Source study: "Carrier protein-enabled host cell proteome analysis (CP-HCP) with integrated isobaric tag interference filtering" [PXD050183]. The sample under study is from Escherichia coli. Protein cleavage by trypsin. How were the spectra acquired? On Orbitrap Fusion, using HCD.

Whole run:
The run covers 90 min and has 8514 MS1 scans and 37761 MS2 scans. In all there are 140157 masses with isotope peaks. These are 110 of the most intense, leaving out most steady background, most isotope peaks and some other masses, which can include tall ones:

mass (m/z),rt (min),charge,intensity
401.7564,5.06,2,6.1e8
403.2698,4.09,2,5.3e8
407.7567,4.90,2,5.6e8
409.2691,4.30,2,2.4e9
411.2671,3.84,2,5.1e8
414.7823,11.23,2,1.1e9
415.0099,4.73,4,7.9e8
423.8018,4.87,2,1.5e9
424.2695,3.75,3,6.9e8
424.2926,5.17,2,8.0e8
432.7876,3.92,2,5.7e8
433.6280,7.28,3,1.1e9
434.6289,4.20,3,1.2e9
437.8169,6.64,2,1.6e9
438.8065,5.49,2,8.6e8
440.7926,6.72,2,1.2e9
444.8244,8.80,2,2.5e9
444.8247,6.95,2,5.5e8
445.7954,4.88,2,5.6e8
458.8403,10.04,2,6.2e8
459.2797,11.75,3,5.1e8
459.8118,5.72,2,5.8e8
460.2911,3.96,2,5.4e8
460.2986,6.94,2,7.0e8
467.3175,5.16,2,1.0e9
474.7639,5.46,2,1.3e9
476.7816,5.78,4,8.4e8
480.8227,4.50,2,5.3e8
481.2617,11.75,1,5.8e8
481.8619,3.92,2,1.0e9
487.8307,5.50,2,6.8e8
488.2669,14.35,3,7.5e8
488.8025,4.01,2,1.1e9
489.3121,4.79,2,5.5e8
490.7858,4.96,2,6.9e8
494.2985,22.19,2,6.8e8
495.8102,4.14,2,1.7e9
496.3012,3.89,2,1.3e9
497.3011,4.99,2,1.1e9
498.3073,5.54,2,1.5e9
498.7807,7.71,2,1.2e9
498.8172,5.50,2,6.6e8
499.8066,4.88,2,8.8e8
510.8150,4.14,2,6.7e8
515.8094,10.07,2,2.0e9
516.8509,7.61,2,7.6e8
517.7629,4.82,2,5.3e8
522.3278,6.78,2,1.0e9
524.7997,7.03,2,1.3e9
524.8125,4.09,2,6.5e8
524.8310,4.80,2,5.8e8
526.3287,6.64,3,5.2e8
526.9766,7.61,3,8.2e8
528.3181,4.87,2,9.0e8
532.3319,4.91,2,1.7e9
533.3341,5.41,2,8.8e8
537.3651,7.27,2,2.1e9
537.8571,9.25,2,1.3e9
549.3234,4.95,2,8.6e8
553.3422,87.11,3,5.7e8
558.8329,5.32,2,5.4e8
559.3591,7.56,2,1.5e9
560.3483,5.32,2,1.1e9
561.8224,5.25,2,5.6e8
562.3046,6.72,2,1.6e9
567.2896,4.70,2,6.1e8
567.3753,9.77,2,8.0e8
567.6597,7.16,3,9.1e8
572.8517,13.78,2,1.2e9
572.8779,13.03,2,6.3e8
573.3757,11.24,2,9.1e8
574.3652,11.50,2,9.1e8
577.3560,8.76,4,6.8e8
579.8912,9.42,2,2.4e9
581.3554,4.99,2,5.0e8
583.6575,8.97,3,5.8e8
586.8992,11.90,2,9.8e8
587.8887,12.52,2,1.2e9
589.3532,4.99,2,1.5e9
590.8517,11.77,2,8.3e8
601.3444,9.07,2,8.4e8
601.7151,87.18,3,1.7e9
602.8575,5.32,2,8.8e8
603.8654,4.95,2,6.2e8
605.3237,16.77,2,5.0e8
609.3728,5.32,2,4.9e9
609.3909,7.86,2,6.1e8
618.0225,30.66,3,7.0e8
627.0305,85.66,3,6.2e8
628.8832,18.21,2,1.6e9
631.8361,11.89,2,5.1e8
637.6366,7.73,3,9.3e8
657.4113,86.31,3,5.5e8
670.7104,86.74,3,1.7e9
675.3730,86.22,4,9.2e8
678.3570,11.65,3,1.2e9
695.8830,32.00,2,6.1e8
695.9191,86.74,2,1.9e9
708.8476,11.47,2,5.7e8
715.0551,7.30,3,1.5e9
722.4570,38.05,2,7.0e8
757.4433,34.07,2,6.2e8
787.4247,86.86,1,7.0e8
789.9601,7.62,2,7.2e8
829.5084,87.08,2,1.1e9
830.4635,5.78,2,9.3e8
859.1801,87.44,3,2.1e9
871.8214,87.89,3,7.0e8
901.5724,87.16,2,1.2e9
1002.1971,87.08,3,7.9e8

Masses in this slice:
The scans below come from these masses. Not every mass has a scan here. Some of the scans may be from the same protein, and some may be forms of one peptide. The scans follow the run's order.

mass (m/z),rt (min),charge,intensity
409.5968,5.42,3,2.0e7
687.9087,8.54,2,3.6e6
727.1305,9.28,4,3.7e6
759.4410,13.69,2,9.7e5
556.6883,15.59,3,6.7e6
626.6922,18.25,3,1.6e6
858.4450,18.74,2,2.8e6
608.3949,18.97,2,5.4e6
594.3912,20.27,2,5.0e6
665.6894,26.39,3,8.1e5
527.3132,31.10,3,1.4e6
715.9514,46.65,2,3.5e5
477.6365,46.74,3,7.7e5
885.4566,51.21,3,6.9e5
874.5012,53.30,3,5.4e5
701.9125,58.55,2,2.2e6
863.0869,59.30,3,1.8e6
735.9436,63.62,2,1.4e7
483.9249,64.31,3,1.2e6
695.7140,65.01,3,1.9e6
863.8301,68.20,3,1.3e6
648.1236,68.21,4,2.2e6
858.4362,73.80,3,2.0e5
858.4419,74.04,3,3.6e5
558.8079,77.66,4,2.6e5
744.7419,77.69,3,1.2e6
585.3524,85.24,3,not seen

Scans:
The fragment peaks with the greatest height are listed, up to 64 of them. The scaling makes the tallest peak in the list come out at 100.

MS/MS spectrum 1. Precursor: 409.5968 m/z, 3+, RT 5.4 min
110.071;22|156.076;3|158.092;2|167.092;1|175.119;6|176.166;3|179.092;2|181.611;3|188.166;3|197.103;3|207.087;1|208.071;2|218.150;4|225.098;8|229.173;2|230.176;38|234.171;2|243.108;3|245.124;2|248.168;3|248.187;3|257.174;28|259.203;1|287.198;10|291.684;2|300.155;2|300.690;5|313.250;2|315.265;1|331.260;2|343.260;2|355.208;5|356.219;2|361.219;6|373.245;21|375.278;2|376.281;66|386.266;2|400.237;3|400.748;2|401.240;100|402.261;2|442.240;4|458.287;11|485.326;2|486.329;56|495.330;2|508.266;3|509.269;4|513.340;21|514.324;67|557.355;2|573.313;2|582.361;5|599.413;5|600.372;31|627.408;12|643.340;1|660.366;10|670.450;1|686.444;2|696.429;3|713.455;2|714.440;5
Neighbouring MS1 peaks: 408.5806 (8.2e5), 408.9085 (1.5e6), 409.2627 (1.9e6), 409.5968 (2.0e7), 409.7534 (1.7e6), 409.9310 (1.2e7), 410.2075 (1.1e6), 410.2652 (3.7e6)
Ion assignments: y1 +K[+229.1629] at 376.281; y2 +H at 513.340; y2++ at 257.174; y3 +S at 600.372; y3++ at 300.690; y4 +I at 713.455; b1 +[+229.1629]-G at 287.198; b2 +N at 401.240; b3 +L at 514.324; b4 +I at 627.408; b5 +S at 714.440; y2-H2O at 495.330; y3-H2O at 582.361; y3-H2O++ at 291.684; b5-H2O at 696.429; a1 at 259.203; a2 at 373.245; a3 at 486.329; a4 at 599.413; a5 at 686.444; imm(H) at 110.071
Sequences that fit:
#1 [+229.1629]-GNLISHK[+229.1629] (95%)
From: Uncharacterized protein YdeI (ydeI, P31130)

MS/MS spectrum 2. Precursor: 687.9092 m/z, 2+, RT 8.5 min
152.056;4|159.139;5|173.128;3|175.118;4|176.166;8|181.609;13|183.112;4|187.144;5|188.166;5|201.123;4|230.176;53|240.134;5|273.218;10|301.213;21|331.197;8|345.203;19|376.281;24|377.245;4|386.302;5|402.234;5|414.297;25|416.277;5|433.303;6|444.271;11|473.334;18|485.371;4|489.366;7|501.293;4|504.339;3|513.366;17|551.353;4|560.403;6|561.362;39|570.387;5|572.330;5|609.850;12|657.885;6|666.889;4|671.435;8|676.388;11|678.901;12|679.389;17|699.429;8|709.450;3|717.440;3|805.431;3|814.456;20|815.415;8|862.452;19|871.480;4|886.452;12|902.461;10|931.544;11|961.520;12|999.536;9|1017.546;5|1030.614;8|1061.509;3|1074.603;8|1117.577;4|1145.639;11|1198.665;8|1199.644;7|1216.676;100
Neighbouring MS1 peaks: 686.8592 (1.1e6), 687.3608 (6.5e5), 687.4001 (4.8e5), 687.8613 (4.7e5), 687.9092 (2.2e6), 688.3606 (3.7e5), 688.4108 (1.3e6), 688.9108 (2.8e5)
Ion assignments: y1 +K[+229.1629] at 376.281; y2 +L at 489.366; y3 +A at 560.403; y7 at 931.544; y8 +V at 1030.614; b1 +[+229.1629]-D at 345.203; b2 +V at 444.271; b3 +G at 501.293; b4 +A at 572.330; b6 +DQ at 815.415; b7 +A at 886.452; b8 +L at 999.536; y4-NH3 at 671.435; a2 at 416.277; precursor-H2O++ at 678.901; precursor-NH3++ at 679.389
Sequences that fit:
#1 [+229.1629]-DVGADQALK[+229.1629] (99%)
From: Fatty acid oxidation complex subunit alpha (fadB, P21177)

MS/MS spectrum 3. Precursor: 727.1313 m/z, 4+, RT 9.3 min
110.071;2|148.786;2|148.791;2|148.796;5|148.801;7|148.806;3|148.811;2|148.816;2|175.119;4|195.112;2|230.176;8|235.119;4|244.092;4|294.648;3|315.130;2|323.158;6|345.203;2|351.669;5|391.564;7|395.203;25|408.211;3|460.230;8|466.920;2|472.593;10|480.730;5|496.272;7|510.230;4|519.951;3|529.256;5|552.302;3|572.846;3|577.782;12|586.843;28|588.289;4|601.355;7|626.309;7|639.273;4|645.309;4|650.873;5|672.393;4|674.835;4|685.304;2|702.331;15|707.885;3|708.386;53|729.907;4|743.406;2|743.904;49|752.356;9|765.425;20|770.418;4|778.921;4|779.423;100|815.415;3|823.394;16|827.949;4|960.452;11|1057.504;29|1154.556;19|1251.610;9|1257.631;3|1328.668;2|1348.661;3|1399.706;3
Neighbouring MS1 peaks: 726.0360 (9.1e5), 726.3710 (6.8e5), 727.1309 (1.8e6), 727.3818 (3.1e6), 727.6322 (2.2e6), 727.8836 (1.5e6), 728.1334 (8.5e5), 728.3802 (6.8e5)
Ion assignments: y1 +R at 175.119; y3 +GY at 395.203; y4 +D at 510.230; y5 +E at 639.273; y6 +I at 752.356; y7 +A at 823.394; y8 +H at 960.452; y8++ at 480.730; y9 +P at 1057.504; y9++ at 529.256; y10 +P at 1154.556; y10++ at 577.782; y11 +P at 1251.610; y11++ at 626.309; y12 +P at 1348.661; y12++ at 674.835; b4 at 645.309; b5 +G at 702.331; b6 +L at 815.415; b9++ +K[+229.1629]QD at 708.386; b10++ +A at 743.904; b11++ +A at 779.423; b12++ +P at 827.949; b5-NH3 at 685.304; b11-H2O++ at 770.418; internal-PP at 195.112; internal-PH at 235.119; internal-DQ at 244.092; internal-QDA at 315.130; internal-K[+229.1629]QD at 601.355; imm(H) at 110.071
Sequences that fit:
#1 [+229.1629]-DDQGGLK[+229.1629]QDAAPPPPHAIEDGYR (99%)
From: Uncharacterized protein YdeI (ydeI, P31130)

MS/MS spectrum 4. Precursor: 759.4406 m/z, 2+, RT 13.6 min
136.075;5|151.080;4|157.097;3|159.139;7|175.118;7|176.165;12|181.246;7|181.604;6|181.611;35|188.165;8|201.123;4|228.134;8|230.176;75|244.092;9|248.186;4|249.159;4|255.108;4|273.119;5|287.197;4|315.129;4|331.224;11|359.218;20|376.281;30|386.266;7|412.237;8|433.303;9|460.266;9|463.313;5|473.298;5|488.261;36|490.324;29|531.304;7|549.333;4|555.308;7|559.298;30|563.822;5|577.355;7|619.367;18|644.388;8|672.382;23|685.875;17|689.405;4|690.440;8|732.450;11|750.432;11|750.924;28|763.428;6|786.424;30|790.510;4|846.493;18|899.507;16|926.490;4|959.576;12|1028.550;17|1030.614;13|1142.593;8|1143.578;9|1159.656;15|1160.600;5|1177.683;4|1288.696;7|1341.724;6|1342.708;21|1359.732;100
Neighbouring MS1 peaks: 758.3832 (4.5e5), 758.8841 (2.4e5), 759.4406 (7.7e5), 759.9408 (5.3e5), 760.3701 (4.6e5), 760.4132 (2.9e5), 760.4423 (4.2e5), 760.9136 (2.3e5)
Ion assignments: y1 +K[+229.1629] at 376.281; y2 +N at 490.324; y3 +E at 619.367; y4 +L at 732.450; y5 +N at 846.493; y6 +L at 959.576; y7 +A at 1030.614; y8 +E at 1159.656; b1 +[+229.1629]-E at 359.218; b2 +E at 488.261; b3 +A at 559.298; b4 +L at 672.382; b5 +N at 786.424; b6 +L at 899.507; b7 +E at 1028.550; b8 +N at 1142.593; y2-NH3 at 473.298; a1 at 331.224; a2 at 460.266; a3 at 531.304; a4 at 644.388; precursor-H2O++ at 750.432; precursor-NH3++ at 750.924; internal-LN at 228.134; internal-EN at 244.092
Sequences that fit:
#1 [+229.1629]-EEALNLENK[+229.1629] (99%)
From: Fatty acid oxidation complex subunit alpha (fadB, P21177)

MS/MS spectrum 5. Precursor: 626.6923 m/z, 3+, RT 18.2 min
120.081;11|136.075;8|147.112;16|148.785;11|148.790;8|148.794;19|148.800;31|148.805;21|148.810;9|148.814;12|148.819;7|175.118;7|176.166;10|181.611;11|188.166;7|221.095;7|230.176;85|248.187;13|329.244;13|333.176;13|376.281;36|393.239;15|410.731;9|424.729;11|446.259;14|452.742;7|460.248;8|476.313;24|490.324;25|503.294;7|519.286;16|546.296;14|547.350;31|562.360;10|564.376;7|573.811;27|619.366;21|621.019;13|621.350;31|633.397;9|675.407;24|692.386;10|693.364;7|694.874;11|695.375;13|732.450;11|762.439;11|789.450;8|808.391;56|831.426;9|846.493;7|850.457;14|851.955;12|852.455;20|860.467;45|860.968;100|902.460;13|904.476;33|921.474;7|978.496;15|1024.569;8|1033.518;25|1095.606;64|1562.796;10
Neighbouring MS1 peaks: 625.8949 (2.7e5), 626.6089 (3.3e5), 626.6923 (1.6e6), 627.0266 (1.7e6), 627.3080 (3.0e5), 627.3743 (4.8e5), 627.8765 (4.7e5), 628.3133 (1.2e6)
Relative to scan 4, this peptide measures about 360.19 Da heavier. The peaks in common include scan 4's y1, y2, y3, y4 and y5.
Ion assignments: y1 +K[+229.1629] at 376.281; y2 +N at 490.324; y3 +E at 619.366; y4 +L at 732.450; y5 +N at 846.493; b5++ at 424.729; b6++ +A at 460.248; b8++ +LN at 573.811; b10++ +LE at 694.874; b5-NH3 at 831.426; b6-NH3 at 902.460; b9-H2O++ at 621.350; precursor-NH3+++ at 621.019; imm(F) at 120.081; b10++ isotope at 695.375
Sequences that fit:
#1 [+229.1629]-FGREEALNLENK[+229.1629] (99%)
From: Fatty acid oxidation complex subunit alpha (fadB, P21177)

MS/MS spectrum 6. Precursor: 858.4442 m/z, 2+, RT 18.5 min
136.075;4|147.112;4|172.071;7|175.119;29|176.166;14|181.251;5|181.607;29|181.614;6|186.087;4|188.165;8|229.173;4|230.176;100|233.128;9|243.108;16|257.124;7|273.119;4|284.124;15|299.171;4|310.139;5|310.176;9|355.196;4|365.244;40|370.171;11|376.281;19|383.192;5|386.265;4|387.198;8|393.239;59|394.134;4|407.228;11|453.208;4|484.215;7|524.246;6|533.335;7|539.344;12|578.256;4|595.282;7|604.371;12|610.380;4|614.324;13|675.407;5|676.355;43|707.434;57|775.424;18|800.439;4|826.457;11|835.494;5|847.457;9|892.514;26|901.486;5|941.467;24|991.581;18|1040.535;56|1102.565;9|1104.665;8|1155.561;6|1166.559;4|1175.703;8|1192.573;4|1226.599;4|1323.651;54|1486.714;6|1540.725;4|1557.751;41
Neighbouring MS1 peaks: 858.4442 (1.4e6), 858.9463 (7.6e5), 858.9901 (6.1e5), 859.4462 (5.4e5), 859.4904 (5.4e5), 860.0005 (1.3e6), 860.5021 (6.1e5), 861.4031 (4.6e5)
Ion assignments: y1 +R at 175.119; y3 +PD at 387.198; y5 +IN at 614.324; y8 +PTE at 941.467; y9 +V at 1040.535; y10 +D at 1155.561; y11 +A at 1226.599; y12 +P at 1323.651; b4 at 676.355; b5 +V at 775.424; b8 +PTE at 1102.565; y2-NH3 at 273.119; y3-NH3 at 370.171; y4-NH3 at 484.215; internal-PAD at 284.124; internal-PADV at 383.192; imm(Y) at 136.075
Sequences that fit:
#1 [+229.1629]-YPADVPTEINPDR (99%)
From: Long-chain-fatty-acid--CoA ligase (fadD, P69451)

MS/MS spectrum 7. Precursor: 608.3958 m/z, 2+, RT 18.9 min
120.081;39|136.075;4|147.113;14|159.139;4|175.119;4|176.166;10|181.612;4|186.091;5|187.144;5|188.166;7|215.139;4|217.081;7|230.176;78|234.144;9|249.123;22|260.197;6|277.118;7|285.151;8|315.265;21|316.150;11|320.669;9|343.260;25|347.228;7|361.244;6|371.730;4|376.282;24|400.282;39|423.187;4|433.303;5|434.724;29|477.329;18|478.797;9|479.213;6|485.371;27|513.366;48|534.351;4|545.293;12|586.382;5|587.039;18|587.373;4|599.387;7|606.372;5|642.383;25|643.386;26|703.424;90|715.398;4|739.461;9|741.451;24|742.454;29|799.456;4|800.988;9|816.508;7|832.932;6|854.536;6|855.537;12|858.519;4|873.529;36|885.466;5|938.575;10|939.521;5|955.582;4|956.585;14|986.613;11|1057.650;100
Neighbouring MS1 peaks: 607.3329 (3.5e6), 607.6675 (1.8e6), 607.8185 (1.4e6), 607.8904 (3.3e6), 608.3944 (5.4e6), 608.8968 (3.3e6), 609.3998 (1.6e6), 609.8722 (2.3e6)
Ion assignments: y1 +K[+229.1629] at 376.282; y2 +T at 477.329; y3 +E at 606.372; y4 +P at 703.424; y5 +L at 816.508; y6 +G at 873.529; b1 +[+229.1629]-I at 343.260; b2 +G at 400.282; b3 +L at 513.366; b5 +PE at 739.461; y6-H2O at 855.537; a1 at 315.265; a3 at 485.371; precursor-H2O++ at 599.387
Sequences that fit:
#1 [+229.1629]-IGLPETK[+229.1629] (98%)
From: Fatty acid oxidation complex subunit alpha (fadB, P21177)

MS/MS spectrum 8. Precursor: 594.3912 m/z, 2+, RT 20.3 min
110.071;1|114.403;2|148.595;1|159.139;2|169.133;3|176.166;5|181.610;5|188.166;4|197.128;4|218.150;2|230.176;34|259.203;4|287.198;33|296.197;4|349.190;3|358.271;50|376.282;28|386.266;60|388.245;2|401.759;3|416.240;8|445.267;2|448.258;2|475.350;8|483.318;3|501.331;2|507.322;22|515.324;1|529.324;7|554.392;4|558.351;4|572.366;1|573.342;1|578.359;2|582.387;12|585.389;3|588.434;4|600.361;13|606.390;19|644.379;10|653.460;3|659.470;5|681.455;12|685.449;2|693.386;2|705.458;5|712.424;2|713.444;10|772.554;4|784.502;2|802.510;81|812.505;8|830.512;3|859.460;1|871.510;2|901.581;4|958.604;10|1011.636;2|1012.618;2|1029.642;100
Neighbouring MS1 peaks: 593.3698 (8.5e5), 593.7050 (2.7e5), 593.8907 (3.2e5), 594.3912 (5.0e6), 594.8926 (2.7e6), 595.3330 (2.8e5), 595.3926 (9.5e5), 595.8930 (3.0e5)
Ion assignments: y1 +K[+229.1629] at 376.282; y2 +M at 507.322; y3 +V at 606.390; y4 +V at 705.458; y5 +P at 802.510; y5++ at 401.759; y6 +V at 901.581; b1 +[+229.1629]-G at 287.198; b2 +V at 386.266; b3 +P at 483.318; b4 +V at 582.387; b5 +V at 681.455; b6 +M at 812.505; a1 at 259.203; a2 at 358.271; a4 at 554.392; a5 at 653.460; a6 at 784.502; precursor-H2O++ at 585.389; internal-VP-CO at 169.133; internal-VP at 197.128
Sequences that fit:
#1 [+229.1629]-GVPVVMK[+229.1629] (99%)
From: Fatty acid oxidation complex subunit alpha (fadB, P21177)

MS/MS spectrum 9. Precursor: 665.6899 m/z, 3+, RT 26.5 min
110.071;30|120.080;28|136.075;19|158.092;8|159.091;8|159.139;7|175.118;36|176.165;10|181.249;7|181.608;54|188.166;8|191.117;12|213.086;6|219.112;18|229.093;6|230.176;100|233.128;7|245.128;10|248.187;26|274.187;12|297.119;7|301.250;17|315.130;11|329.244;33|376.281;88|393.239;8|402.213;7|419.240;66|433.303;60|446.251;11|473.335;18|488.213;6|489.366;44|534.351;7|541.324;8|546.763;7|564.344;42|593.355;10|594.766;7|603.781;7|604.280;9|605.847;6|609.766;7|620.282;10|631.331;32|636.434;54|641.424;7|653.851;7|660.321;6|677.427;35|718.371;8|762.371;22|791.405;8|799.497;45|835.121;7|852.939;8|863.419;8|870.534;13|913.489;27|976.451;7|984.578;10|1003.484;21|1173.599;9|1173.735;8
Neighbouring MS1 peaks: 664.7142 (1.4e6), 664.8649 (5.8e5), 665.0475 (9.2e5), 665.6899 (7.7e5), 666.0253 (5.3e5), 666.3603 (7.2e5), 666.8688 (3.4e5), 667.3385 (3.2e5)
Ion assignments: y1 +K[+229.1629] at 376.281; y2 +G at 433.303; y3 +M at 564.344; y4 +L at 677.427; b2 +[+229.1629]-TD at 446.251; b4 +GQ at 631.331; b5 +M at 762.371; b6 +T at 863.419
Sequences that fit:
#1 [+229.1629]-TDGQMTNNNLLMGK[+229.1629] (99%)
From: Iron-sulfur cluster assembly protein SufD (sufD, P77689)

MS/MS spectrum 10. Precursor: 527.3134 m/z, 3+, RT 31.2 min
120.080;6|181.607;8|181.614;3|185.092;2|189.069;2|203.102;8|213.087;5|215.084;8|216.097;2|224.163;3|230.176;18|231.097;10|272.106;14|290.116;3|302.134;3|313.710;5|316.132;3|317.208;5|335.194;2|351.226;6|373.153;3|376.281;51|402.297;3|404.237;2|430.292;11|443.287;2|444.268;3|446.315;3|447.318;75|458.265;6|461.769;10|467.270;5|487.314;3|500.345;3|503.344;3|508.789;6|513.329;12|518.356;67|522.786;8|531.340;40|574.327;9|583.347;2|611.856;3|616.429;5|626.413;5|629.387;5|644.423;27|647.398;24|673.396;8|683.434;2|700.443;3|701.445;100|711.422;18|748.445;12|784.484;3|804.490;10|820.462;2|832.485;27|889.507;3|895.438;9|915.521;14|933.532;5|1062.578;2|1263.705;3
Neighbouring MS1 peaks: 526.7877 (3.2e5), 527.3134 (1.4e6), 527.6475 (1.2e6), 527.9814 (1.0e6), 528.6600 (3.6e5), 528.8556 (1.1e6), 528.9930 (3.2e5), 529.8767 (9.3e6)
Ion assignments: y1 +K[+229.1629] at 376.281; y2 +A at 447.318; y2++ at 224.163; y3 +A at 518.356; y4 +E at 647.398; y5 +T at 748.445; b1 +[+229.1629]-S at 317.208; b2 +L at 430.292; b3 +T at 531.340; b4 +L at 644.423; b5 +G at 701.445; b6 +M at 832.485; b7 +T at 933.532; b8 +E at 1062.578; y3-H2O at 500.345; y4-H2O at 629.387; b3-H2O at 513.329; b4-H2O at 626.413; b5-H2O at 683.434; b7-H2O at 915.521; a2 at 402.297; a3 at 503.344; a4 at 616.429; a6 at 804.490; internal-GM at 189.069
Sequences that fit:
#1 [+229.1629]-SLTLGMTEAAK[+229.1629] (99%)
From: Fatty acid oxidation complex subunit alpha (fadB, P21177)

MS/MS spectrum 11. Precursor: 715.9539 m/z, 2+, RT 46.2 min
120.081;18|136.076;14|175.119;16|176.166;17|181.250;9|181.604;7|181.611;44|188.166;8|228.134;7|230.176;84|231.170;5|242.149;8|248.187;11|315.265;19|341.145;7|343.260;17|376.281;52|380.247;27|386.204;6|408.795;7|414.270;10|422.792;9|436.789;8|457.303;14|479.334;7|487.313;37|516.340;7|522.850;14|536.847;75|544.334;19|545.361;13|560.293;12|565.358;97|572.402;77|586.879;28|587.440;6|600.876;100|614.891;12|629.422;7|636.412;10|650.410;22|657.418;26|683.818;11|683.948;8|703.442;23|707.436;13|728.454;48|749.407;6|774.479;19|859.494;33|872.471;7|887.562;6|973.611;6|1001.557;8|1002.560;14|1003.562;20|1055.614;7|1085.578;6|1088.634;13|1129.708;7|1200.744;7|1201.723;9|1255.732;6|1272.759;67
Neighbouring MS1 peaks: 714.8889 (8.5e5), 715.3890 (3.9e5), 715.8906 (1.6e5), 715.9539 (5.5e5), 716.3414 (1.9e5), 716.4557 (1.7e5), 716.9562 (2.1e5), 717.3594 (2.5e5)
Ion assignments: y1 +K[+229.1629] at 376.281; y3 +PV at 572.402; y4 +M at 703.442; y5 +A at 774.479; y6 +L at 887.562; y8 +NS at 1088.634; b1 +[+229.1629]-I at 343.260; b2 +N at 457.303; b3 +S at 544.334; b4 +L at 657.418; b5 +A at 728.454; b6 +M at 859.494; b8 +PV at 1055.614; a1 at 315.265; a3 at 516.340; a4 at 629.422; precursor-NH3++ at 707.436; internal-NSLA at 386.204
Sequences that fit:
#1 [+229.1629]-INSLAMPVK[+229.1629] (99%)
From: Iron-sulfur cluster assembly protein SufD (sufD, P77689)

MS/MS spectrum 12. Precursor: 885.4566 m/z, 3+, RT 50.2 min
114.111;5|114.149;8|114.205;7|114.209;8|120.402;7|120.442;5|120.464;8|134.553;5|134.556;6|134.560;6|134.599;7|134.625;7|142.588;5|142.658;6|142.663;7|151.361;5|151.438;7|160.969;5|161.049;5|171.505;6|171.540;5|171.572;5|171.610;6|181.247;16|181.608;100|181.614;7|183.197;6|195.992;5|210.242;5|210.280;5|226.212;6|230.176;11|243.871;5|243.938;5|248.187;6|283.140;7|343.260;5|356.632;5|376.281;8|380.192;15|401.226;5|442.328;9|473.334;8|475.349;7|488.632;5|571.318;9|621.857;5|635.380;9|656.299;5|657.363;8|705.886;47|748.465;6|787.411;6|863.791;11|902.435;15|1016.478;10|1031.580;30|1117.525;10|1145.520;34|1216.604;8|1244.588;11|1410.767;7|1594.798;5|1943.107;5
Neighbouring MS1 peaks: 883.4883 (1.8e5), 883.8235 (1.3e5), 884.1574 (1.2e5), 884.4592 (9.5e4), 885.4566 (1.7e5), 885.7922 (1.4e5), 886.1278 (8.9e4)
Ion assignments: y1 +K[+229.1629] at 376.281; y2 +V at 475.349; y3 +C[+57.0215] at 635.380; y4 +L at 748.465; y7 +PGE at 1031.580; y10++ +PGQ at 657.363; y11 +P at 1410.767; y11++ at 705.886; b1 +[+229.1629]-L at 343.260; b2 +V at 442.328; b5 +DDD at 787.411; b6 +D at 902.435; b7 +N at 1016.478; b8 +E at 1145.520; b9 +V at 1244.588; y8-H2O++ at 571.318; a8 at 1117.525; a9 at 1216.604; internal-PGQ at 283.140
Sequences that fit:
#1 [+229.1629]-LVDDDDNEVPPGQPGELC[+57.0215]VK[+229.1629] (99%)
From: Long-chain-fatty-acid--CoA ligase (fadD, P69451)

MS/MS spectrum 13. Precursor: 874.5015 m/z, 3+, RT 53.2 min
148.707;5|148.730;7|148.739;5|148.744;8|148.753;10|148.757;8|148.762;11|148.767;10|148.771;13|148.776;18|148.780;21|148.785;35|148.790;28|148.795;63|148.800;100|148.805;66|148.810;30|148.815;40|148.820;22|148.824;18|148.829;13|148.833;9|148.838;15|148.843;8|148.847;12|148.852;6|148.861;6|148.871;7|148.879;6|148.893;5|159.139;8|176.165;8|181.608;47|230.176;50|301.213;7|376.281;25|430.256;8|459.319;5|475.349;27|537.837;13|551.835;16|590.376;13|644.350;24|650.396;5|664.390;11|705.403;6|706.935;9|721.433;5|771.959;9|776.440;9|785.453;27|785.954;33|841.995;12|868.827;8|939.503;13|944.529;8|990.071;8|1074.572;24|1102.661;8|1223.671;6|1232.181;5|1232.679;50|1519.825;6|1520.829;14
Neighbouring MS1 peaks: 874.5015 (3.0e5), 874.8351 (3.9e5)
Ion assignments: y1 +K[+229.1629] at 376.281; y2 +V at 475.349; y3 +D at 590.376; y4 +D at 705.403; y5 +A at 776.440; y6 +Y at 939.503; y11 at 1519.825; b1 +[+229.1629]-A at 301.213; b2 +E at 430.256; b4 +VD at 644.350; b6 +TK[+229.1629] at 1102.661; b6++ at 551.835; b8++ +PQ at 664.390; b10++ +LE at 785.453; b11++ +I at 841.995; precursor-NH3+++ at 868.827; b10++ isotope at 785.954
Sequences that fit:
#1 [+229.1629]-AEVDTK[+229.1629]PQLEIYADDVK[+229.1629] (99%)
From: Iron-sulfur cluster assembly protein SufD (sufD, P77689)

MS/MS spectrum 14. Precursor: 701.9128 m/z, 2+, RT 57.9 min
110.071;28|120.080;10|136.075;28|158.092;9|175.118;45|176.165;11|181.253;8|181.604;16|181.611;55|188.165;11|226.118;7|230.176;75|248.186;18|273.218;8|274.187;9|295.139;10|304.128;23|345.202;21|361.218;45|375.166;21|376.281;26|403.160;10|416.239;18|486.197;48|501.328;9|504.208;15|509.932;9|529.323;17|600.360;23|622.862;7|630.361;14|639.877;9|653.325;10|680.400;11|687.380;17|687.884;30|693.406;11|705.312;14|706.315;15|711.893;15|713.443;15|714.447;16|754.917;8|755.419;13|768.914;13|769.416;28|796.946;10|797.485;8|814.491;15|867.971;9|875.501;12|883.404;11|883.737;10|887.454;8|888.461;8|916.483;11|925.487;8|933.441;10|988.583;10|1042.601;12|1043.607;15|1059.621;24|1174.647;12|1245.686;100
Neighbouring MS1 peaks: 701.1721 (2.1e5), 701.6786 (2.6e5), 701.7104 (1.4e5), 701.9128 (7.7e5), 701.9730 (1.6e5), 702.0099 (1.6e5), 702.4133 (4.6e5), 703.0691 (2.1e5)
Ion assignments: y1 +R at 175.118; y2 +V at 274.187; y3 +S at 361.218; b1 +[+229.1629]-D at 345.202; b2 +A at 416.239; b3 +L at 529.323; b4 +A at 600.360; b5 +L at 713.443; b6 +T at 814.491; b8 +LD at 1042.601; y1-NH3 at 158.092; a3 at 501.328; precursor-NH3++ at 693.406; b8 isotope at 1043.607
Sequences that fit:
#1 [+229.1629]-DALALTLDSVR (99%)
From: Iron-sulfur cluster assembly protein SufD (sufD, P77689)

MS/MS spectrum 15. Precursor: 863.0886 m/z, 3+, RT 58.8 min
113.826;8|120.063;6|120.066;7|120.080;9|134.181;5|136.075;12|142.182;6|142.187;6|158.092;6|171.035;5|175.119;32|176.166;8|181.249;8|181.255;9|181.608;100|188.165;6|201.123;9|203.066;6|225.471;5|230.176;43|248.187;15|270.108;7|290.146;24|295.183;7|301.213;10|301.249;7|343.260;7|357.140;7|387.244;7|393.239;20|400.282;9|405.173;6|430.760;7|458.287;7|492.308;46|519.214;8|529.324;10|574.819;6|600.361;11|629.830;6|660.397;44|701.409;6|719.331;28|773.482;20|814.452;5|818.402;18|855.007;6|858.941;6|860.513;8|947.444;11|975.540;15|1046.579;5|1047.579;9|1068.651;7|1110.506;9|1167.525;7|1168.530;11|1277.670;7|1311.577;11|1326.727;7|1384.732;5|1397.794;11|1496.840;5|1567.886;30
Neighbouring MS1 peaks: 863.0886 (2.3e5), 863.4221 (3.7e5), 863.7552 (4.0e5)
Ion assignments: y1 +R at 175.119; y2 +D at 290.146; y3 +D at 405.173; y4 +N at 519.214; y6 +SI at 719.331; y7 +V at 818.402; y8 +E at 947.444; y9 +Y at 1110.506; y10 +G at 1167.525; y12 +GS at 1311.577; b1 +[+229.1629]-Y at 393.239; b2 +V at 492.308; b4 +PA at 660.397; b5 +L at 773.482; b6 +S at 860.513; b7 +D at 975.540; b8 +A at 1046.579; y1-NH3 at 158.092; internal-LS at 201.123; internal-SD at 203.066; imm(Y) at 136.075
Sequences that fit:
#1 [+229.1629]-YVPALSDATEGSGYEVSINDDR (99%)
From: Iron-sulfur cluster assembly protein SufD (sufD, P77689)

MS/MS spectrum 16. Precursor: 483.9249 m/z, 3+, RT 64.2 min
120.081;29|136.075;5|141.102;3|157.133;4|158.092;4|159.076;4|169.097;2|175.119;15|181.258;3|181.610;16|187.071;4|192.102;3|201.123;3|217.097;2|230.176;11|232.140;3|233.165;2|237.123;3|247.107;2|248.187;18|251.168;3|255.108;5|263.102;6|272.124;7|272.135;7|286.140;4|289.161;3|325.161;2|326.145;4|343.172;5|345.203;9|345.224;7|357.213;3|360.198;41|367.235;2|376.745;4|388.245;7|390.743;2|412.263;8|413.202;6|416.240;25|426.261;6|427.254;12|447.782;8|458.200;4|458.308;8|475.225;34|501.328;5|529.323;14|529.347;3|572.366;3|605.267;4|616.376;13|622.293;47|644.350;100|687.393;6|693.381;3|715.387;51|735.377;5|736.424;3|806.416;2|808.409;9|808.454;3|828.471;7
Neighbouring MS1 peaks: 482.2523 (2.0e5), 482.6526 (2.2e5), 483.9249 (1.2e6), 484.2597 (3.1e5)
Ion assignments: y1 +R at 175.119; y2 +N at 289.161; y3 +A at 360.198; y4 +D at 475.225; y5 +F at 622.293; y6 +L at 735.377; y7 +A at 806.416; b1 +[+229.1629]-D at 345.203; b2 +A at 416.240; b3 +I at 529.323; b4 +D at 644.350; b5 +A at 715.387; b6 +L at 828.471; y1-NH3 at 158.092; y2-NH3 at 272.135; y3-NH3 at 343.172; y4-NH3 at 458.200; y5-NH3 at 605.267; a2 at 388.245; a3 at 501.328; internal-DA-CO at 159.076; internal-DA at 187.071; internal-FD at 263.102; imm(F) at 120.081
Sequences that fit:
#1 [+229.1629]-DAIDALFDANR (99%)
From: Fatty acid oxidation complex subunit alpha (fadB, P21177)

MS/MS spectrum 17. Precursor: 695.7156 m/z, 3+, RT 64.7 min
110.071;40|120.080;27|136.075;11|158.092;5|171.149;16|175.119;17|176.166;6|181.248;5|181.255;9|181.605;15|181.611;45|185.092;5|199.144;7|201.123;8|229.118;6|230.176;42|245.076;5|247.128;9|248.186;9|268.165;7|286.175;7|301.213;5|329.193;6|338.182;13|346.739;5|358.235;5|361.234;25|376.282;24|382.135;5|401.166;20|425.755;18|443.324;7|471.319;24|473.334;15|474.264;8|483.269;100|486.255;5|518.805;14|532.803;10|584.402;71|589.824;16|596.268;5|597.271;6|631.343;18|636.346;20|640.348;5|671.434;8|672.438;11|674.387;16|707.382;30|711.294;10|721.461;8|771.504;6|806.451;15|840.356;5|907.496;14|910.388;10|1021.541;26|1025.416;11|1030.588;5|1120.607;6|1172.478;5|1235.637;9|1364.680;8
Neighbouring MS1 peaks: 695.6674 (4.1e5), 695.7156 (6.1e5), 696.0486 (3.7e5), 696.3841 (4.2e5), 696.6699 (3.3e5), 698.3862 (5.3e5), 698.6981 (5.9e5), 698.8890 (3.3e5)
Ion assignments: y1 +R at 175.119; y6 at 636.346; y7 +A at 707.382; y8 +V at 806.451; y9 +T at 907.496; y10 +N at 1021.541; y11 +V at 1120.607; y12 +D at 1235.637; y13 +E at 1364.680; b1 +[+229.1629]-A at 301.213; b2 +G at 358.235; b3 +L at 471.319; b4 +L at 584.402; b5 +H at 721.461; b5++ at 361.234; b6++ +E at 425.755; b7++ +D at 483.269; b8++ +V at 532.803; b9++ +N at 589.824; b10++ +T at 640.348; y1-NH3 at 158.092; b7-H2O++ at 474.264; b10-H2O++ at 631.343; a3 at 443.324; internal-TV at 201.123; internal-ED at 245.076; internal-HED at 382.135; imm(H) at 110.071; imm(F) at 120.080
Sequences that fit:
#1 [+229.1629]-AGLLHEDVNTVAGFGLSR (99%)
From: Phosphogluconate dehydratase (edd, P0ADF7)

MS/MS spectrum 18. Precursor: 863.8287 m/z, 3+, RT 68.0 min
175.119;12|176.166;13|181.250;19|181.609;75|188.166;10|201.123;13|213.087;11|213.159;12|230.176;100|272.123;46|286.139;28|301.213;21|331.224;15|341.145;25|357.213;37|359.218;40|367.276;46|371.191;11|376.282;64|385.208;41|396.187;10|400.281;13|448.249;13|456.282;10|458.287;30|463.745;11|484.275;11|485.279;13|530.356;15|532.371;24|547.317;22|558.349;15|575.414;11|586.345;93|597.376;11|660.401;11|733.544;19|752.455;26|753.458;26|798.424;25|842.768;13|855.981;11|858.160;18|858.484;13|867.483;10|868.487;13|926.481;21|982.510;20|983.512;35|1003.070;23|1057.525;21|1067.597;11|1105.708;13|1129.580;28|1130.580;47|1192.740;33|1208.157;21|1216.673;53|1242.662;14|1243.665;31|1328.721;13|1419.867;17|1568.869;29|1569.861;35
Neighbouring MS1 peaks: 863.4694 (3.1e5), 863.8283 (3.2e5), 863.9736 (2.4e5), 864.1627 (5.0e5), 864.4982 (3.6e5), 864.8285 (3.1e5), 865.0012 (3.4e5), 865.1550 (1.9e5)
Ion assignments: y1 +K[+229.1629] at 376.282; y2 +K[+229.1629] at 733.544; y2++ at 367.276; y6 at 1105.708; y7 +S at 1192.740; y9 +NI at 1419.867; b1 +[+229.1629]-E at 359.218; b2 +V at 458.287; b3 +Q at 586.345; b5 +PD at 798.424; b6 +Q at 926.481; b7 +M at 1057.525; a1 at 331.224; a3 at 558.349; precursor-NH3+++ at 858.160
Sequences that fit:
#1 [+229.1629]-EVQPDQMINISGSLDK[+229.1629]K[+229.1629] (99%)
From: Uncharacterized protein YdeI (ydeI, P31130)

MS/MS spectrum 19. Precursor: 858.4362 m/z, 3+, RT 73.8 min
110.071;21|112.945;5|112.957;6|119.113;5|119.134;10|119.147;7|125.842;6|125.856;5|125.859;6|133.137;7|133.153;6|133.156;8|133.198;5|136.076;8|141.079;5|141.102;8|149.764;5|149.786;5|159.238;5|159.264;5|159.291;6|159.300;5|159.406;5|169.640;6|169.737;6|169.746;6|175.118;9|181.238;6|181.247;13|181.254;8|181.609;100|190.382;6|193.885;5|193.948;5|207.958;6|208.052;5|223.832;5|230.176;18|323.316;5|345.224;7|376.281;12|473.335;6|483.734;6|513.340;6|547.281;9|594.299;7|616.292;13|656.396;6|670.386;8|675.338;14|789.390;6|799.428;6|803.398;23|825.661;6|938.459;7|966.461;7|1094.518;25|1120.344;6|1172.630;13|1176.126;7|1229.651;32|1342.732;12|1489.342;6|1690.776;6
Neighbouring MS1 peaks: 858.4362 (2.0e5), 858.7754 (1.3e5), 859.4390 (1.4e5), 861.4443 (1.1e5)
Ion assignments: y1 +R at 175.118; y3 +GL at 345.224; y6 +VPE at 670.386; y7 +E at 799.428; y10 +PLY at 1172.630; y11 +G at 1229.651; y12 +L at 1342.732; b3 +[+229.1629]-DMA at 547.281; b4 +Q at 675.338; b5 +Q at 803.398; b6 +Y at 966.461; b7 +Q at 1094.518; b8++ +H at 616.292; a6 at 938.459; imm(H) at 110.071; imm(Y) at 136.076
Sequences that fit:
#1 [+229.1629]-DMAQQYQHLGPLYEVPEGLR (90%)
From: Fatty acid oxidation complex subunit alpha (fadB, P21177)

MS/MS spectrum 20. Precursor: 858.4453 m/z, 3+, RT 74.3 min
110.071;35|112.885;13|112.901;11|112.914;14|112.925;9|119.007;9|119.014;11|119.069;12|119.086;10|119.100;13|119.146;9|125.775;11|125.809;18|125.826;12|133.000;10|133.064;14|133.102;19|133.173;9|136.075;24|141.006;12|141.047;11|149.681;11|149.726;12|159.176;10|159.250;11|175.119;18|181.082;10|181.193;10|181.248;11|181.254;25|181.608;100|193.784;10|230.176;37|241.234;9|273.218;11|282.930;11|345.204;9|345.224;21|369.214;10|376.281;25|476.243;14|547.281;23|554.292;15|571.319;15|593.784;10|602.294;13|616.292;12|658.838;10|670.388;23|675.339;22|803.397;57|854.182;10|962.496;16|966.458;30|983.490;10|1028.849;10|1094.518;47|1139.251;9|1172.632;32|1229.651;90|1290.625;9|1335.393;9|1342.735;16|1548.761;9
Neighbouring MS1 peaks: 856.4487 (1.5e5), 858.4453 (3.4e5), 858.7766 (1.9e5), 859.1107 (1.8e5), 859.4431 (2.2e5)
Same precursor as scan 19. Shared peaks include scan 19's b7, b8++, y1, y3, y6, y10, y11 and y12.
Ion assignments: y1 +R at 175.119; y3 +GL at 345.224; y5 +PE at 571.319; y6 +V at 670.388; y8 +YE at 962.496; y10 +PL at 1172.632; y11 +G at 1229.651; y12 +L at 1342.735; b1 +[+229.1629]-D at 345.204; b2 +M at 476.243; b3 +A at 547.281; b4 +Q at 675.339; b5 +Q at 803.397; b6 +Y at 966.458; b7 +Q at 1094.518; b8++ +H at 616.292; y5-NH3 at 554.292; imm(H) at 110.071; imm(Y) at 136.075
Sequences that fit:
#1 [+229.1629]-DMAQQYQHLGPLYEVPEGLR (99%)
From: Fatty acid oxidation complex subunit alpha (fadB, P21177)

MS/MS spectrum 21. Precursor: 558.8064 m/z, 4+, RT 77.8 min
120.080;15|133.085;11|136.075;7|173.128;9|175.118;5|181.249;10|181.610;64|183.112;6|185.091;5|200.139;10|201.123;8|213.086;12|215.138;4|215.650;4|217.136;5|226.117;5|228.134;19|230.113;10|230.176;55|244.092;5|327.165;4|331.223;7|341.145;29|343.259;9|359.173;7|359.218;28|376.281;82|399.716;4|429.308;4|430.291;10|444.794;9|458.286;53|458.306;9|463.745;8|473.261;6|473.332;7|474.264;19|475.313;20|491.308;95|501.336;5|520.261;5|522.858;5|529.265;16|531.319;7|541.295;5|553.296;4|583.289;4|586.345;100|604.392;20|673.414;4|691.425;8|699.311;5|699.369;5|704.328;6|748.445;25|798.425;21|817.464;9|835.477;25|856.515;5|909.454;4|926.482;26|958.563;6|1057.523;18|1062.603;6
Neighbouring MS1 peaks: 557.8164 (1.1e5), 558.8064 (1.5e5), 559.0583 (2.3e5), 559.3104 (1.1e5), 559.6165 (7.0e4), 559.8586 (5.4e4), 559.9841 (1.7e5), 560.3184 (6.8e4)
Relative to scan 18, this peptide measures about 357.27 Da lighter. Recurring here: scan 18's b1, b2, b3, b5, b6, b7 and y1. Moved by the same mass: that scan's y6 to 748.445 (y5 here), y7 to 835.477 (y6 here), y9 to 1062.603 (y8 here).
Ion assignments: y1 +K[+229.1629] at 376.281; y2 +D at 491.308; y3 +L at 604.392; y4 +S at 691.425; y5 +G at 748.445; y6 +S at 835.477; y8 +NI at 1062.603; b1 +[+229.1629]-E at 359.218; b2 +V at 458.286; b3 +Q at 586.345; b5 +PD at 798.425; b6 +Q at 926.482; b7 +M at 1057.523; y4-H2O at 673.414; y6-H2O at 817.464; b6-NH3 at 909.454; a1 at 331.223; a2 at 430.291
Sequences that fit:
#1 [+229.1629]-EVQPDQMINISGSLDK[+229.1629] (99%)
From: Uncharacterized protein YdeI (ydeI, P31130)

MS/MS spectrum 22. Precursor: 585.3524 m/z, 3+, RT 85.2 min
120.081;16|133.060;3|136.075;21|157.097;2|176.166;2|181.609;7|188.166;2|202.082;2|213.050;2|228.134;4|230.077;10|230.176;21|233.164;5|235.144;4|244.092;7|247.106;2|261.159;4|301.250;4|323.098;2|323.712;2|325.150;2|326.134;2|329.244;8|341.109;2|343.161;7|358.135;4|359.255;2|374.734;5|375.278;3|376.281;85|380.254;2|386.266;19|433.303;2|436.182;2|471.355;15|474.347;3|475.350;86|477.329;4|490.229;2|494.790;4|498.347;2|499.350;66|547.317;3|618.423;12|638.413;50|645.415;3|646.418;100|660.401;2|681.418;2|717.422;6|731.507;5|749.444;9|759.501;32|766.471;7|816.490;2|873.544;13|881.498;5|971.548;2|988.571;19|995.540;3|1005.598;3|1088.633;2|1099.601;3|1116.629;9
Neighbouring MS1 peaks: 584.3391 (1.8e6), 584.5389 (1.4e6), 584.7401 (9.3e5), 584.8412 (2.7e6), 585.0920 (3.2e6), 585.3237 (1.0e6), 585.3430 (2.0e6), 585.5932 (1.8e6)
Ion assignments: y1 +K[+229.1629] at 376.281; y2 +V at 475.350; y3 +Y at 638.413; y4 +Q at 766.471; y5 +D at 881.498; y6 +N at 995.540; b1 +[+229.1629]-V at 329.244; b2 +G at 386.266; b3 +I at 499.350; b4 +F at 646.418; b5 +L at 759.501; b6 +N at 873.544; b7 +D at 988.571; b8 +Q at 1116.629; y1-NH3 at 359.255; y4-NH3 at 749.444; b7-NH3 at 971.548; b8-NH3 at 1099.601; a1 at 301.250; a3 at 471.355; a4 at 618.423; a5 at 731.507; a8 at 1088.633; internal-ND-CO at 202.082; internal-LN at 228.134; internal-ND at 230.077; internal-IF-CO at 233.164; internal-DQ at 244.092; internal-IF at 261.159; imm(F) at 120.081; imm(Y) at 136.075
Sequences that fit:
#1 [+229.1629]-VGIFLNDQYVK[+229.1629] (99%)
From: Fatty acid oxidation complex subunit alpha (fadB, P21177)

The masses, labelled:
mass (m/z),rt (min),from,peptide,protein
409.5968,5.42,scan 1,[+229.1629]-GNLISHK[+229.1629],ydeI
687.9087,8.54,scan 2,[+229.1629]-DVGADQALK[+229.1629],fadB
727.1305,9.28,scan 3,[+229.1629]-DDQGGLK[+229.1629]QDAAPPPPHAIEDGYR,ydeI
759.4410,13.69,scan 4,[+229.1629]-EEALNLENK[+229.1629],fadB
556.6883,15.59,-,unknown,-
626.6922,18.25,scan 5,[+229.1629]-FGREEALNLENK[+229.1629],fadB
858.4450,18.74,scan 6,[+229.1629]-YPADVPTEINPDR,fadD
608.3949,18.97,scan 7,[+229.1629]-IGLPETK[+229.1629],fadB
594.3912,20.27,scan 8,[+229.1629]-GVPVVMK[+229.1629],fadB
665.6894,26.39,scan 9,[+229.1629]-TDGQMTNNNLLMGK[+229.1629],sufD
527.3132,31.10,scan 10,[+229.1629]-SLTLGMTEAAK[+229.1629],fadB
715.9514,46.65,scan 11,[+229.1629]-INSLAMPVK[+229.1629],sufD
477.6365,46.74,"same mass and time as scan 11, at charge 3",[+229.1629]-INSLAMPVK[+229.1629],sufD
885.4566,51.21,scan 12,[+229.1629]-LVDDDDNEVPPGQPGELC[+57.0215]VK[+229.1629],fadD
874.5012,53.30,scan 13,[+229.1629]-AEVDTK[+229.1629]PQLEIYADDVK[+229.1629],sufD
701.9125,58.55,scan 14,[+229.1629]-DALALTLDSVR,sufD
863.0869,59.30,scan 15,[+229.1629]-YVPALSDATEGSGYEVSINDDR,sufD
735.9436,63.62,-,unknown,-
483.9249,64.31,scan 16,[+229.1629]-DAIDALFDANR,fadB
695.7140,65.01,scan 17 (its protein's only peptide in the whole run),[+229.1629]-AGLLHEDVNTVAGFGLSR,edd (rests on one peptide)
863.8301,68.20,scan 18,[+229.1629]-EVQPDQMINISGSLDK[+229.1629]K[+229.1629],ydeI
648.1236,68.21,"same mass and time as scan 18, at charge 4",[+229.1629]-EVQPDQMINISGSLDK[+229.1629]K[+229.1629],ydeI
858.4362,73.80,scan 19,[+229.1629]-DMAQQYQHLGPLYEVPEGLR,fadB
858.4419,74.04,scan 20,[+229.1629]-DMAQQYQHLGPLYEVPEGLR,fadB
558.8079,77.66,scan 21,[+229.1629]-EVQPDQMINISGSLDK[+229.1629],ydeI
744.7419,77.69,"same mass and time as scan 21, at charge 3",[+229.1629]-EVQPDQMINISGSLDK[+229.1629],ydeI
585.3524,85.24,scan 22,[+229.1629]-VGIFLNDQYVK[+229.1629],fadB

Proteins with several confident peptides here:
- Scans 1, 3, 18 and 21: 4 peptides of Uncharacterized protein YdeI (ydeI, P31130). These scans cover residues 20-42, 68-74 and 101-117 of its 130 residues.
- Scans 2, 4, 5, 7, 8, 10, 16, 19, 20 and 22: 9 peptides of Fatty acid oxidation complex subunit alpha (fadB, P21177). These scans cover residues 135-141, 172-180, 264-275, 290-300, 336-342, 348-358, 570-580 and 685-704 of its 729 residues.
- Scans 6 and 12: 2 peptides of Long-chain-fatty-acid--CoA ligase (fadD, P69451). These scans cover residues 9-21 and 391-410 of its 561 residues.
- Scans 9, 11, 13, 14 and 15: 5 peptides of Iron-sulfur cluster assembly protein SufD (sufD, P77689). These scans cover residues 75-85, 93-114, 270-278, 326-339 and 341-357 of its 423 residues.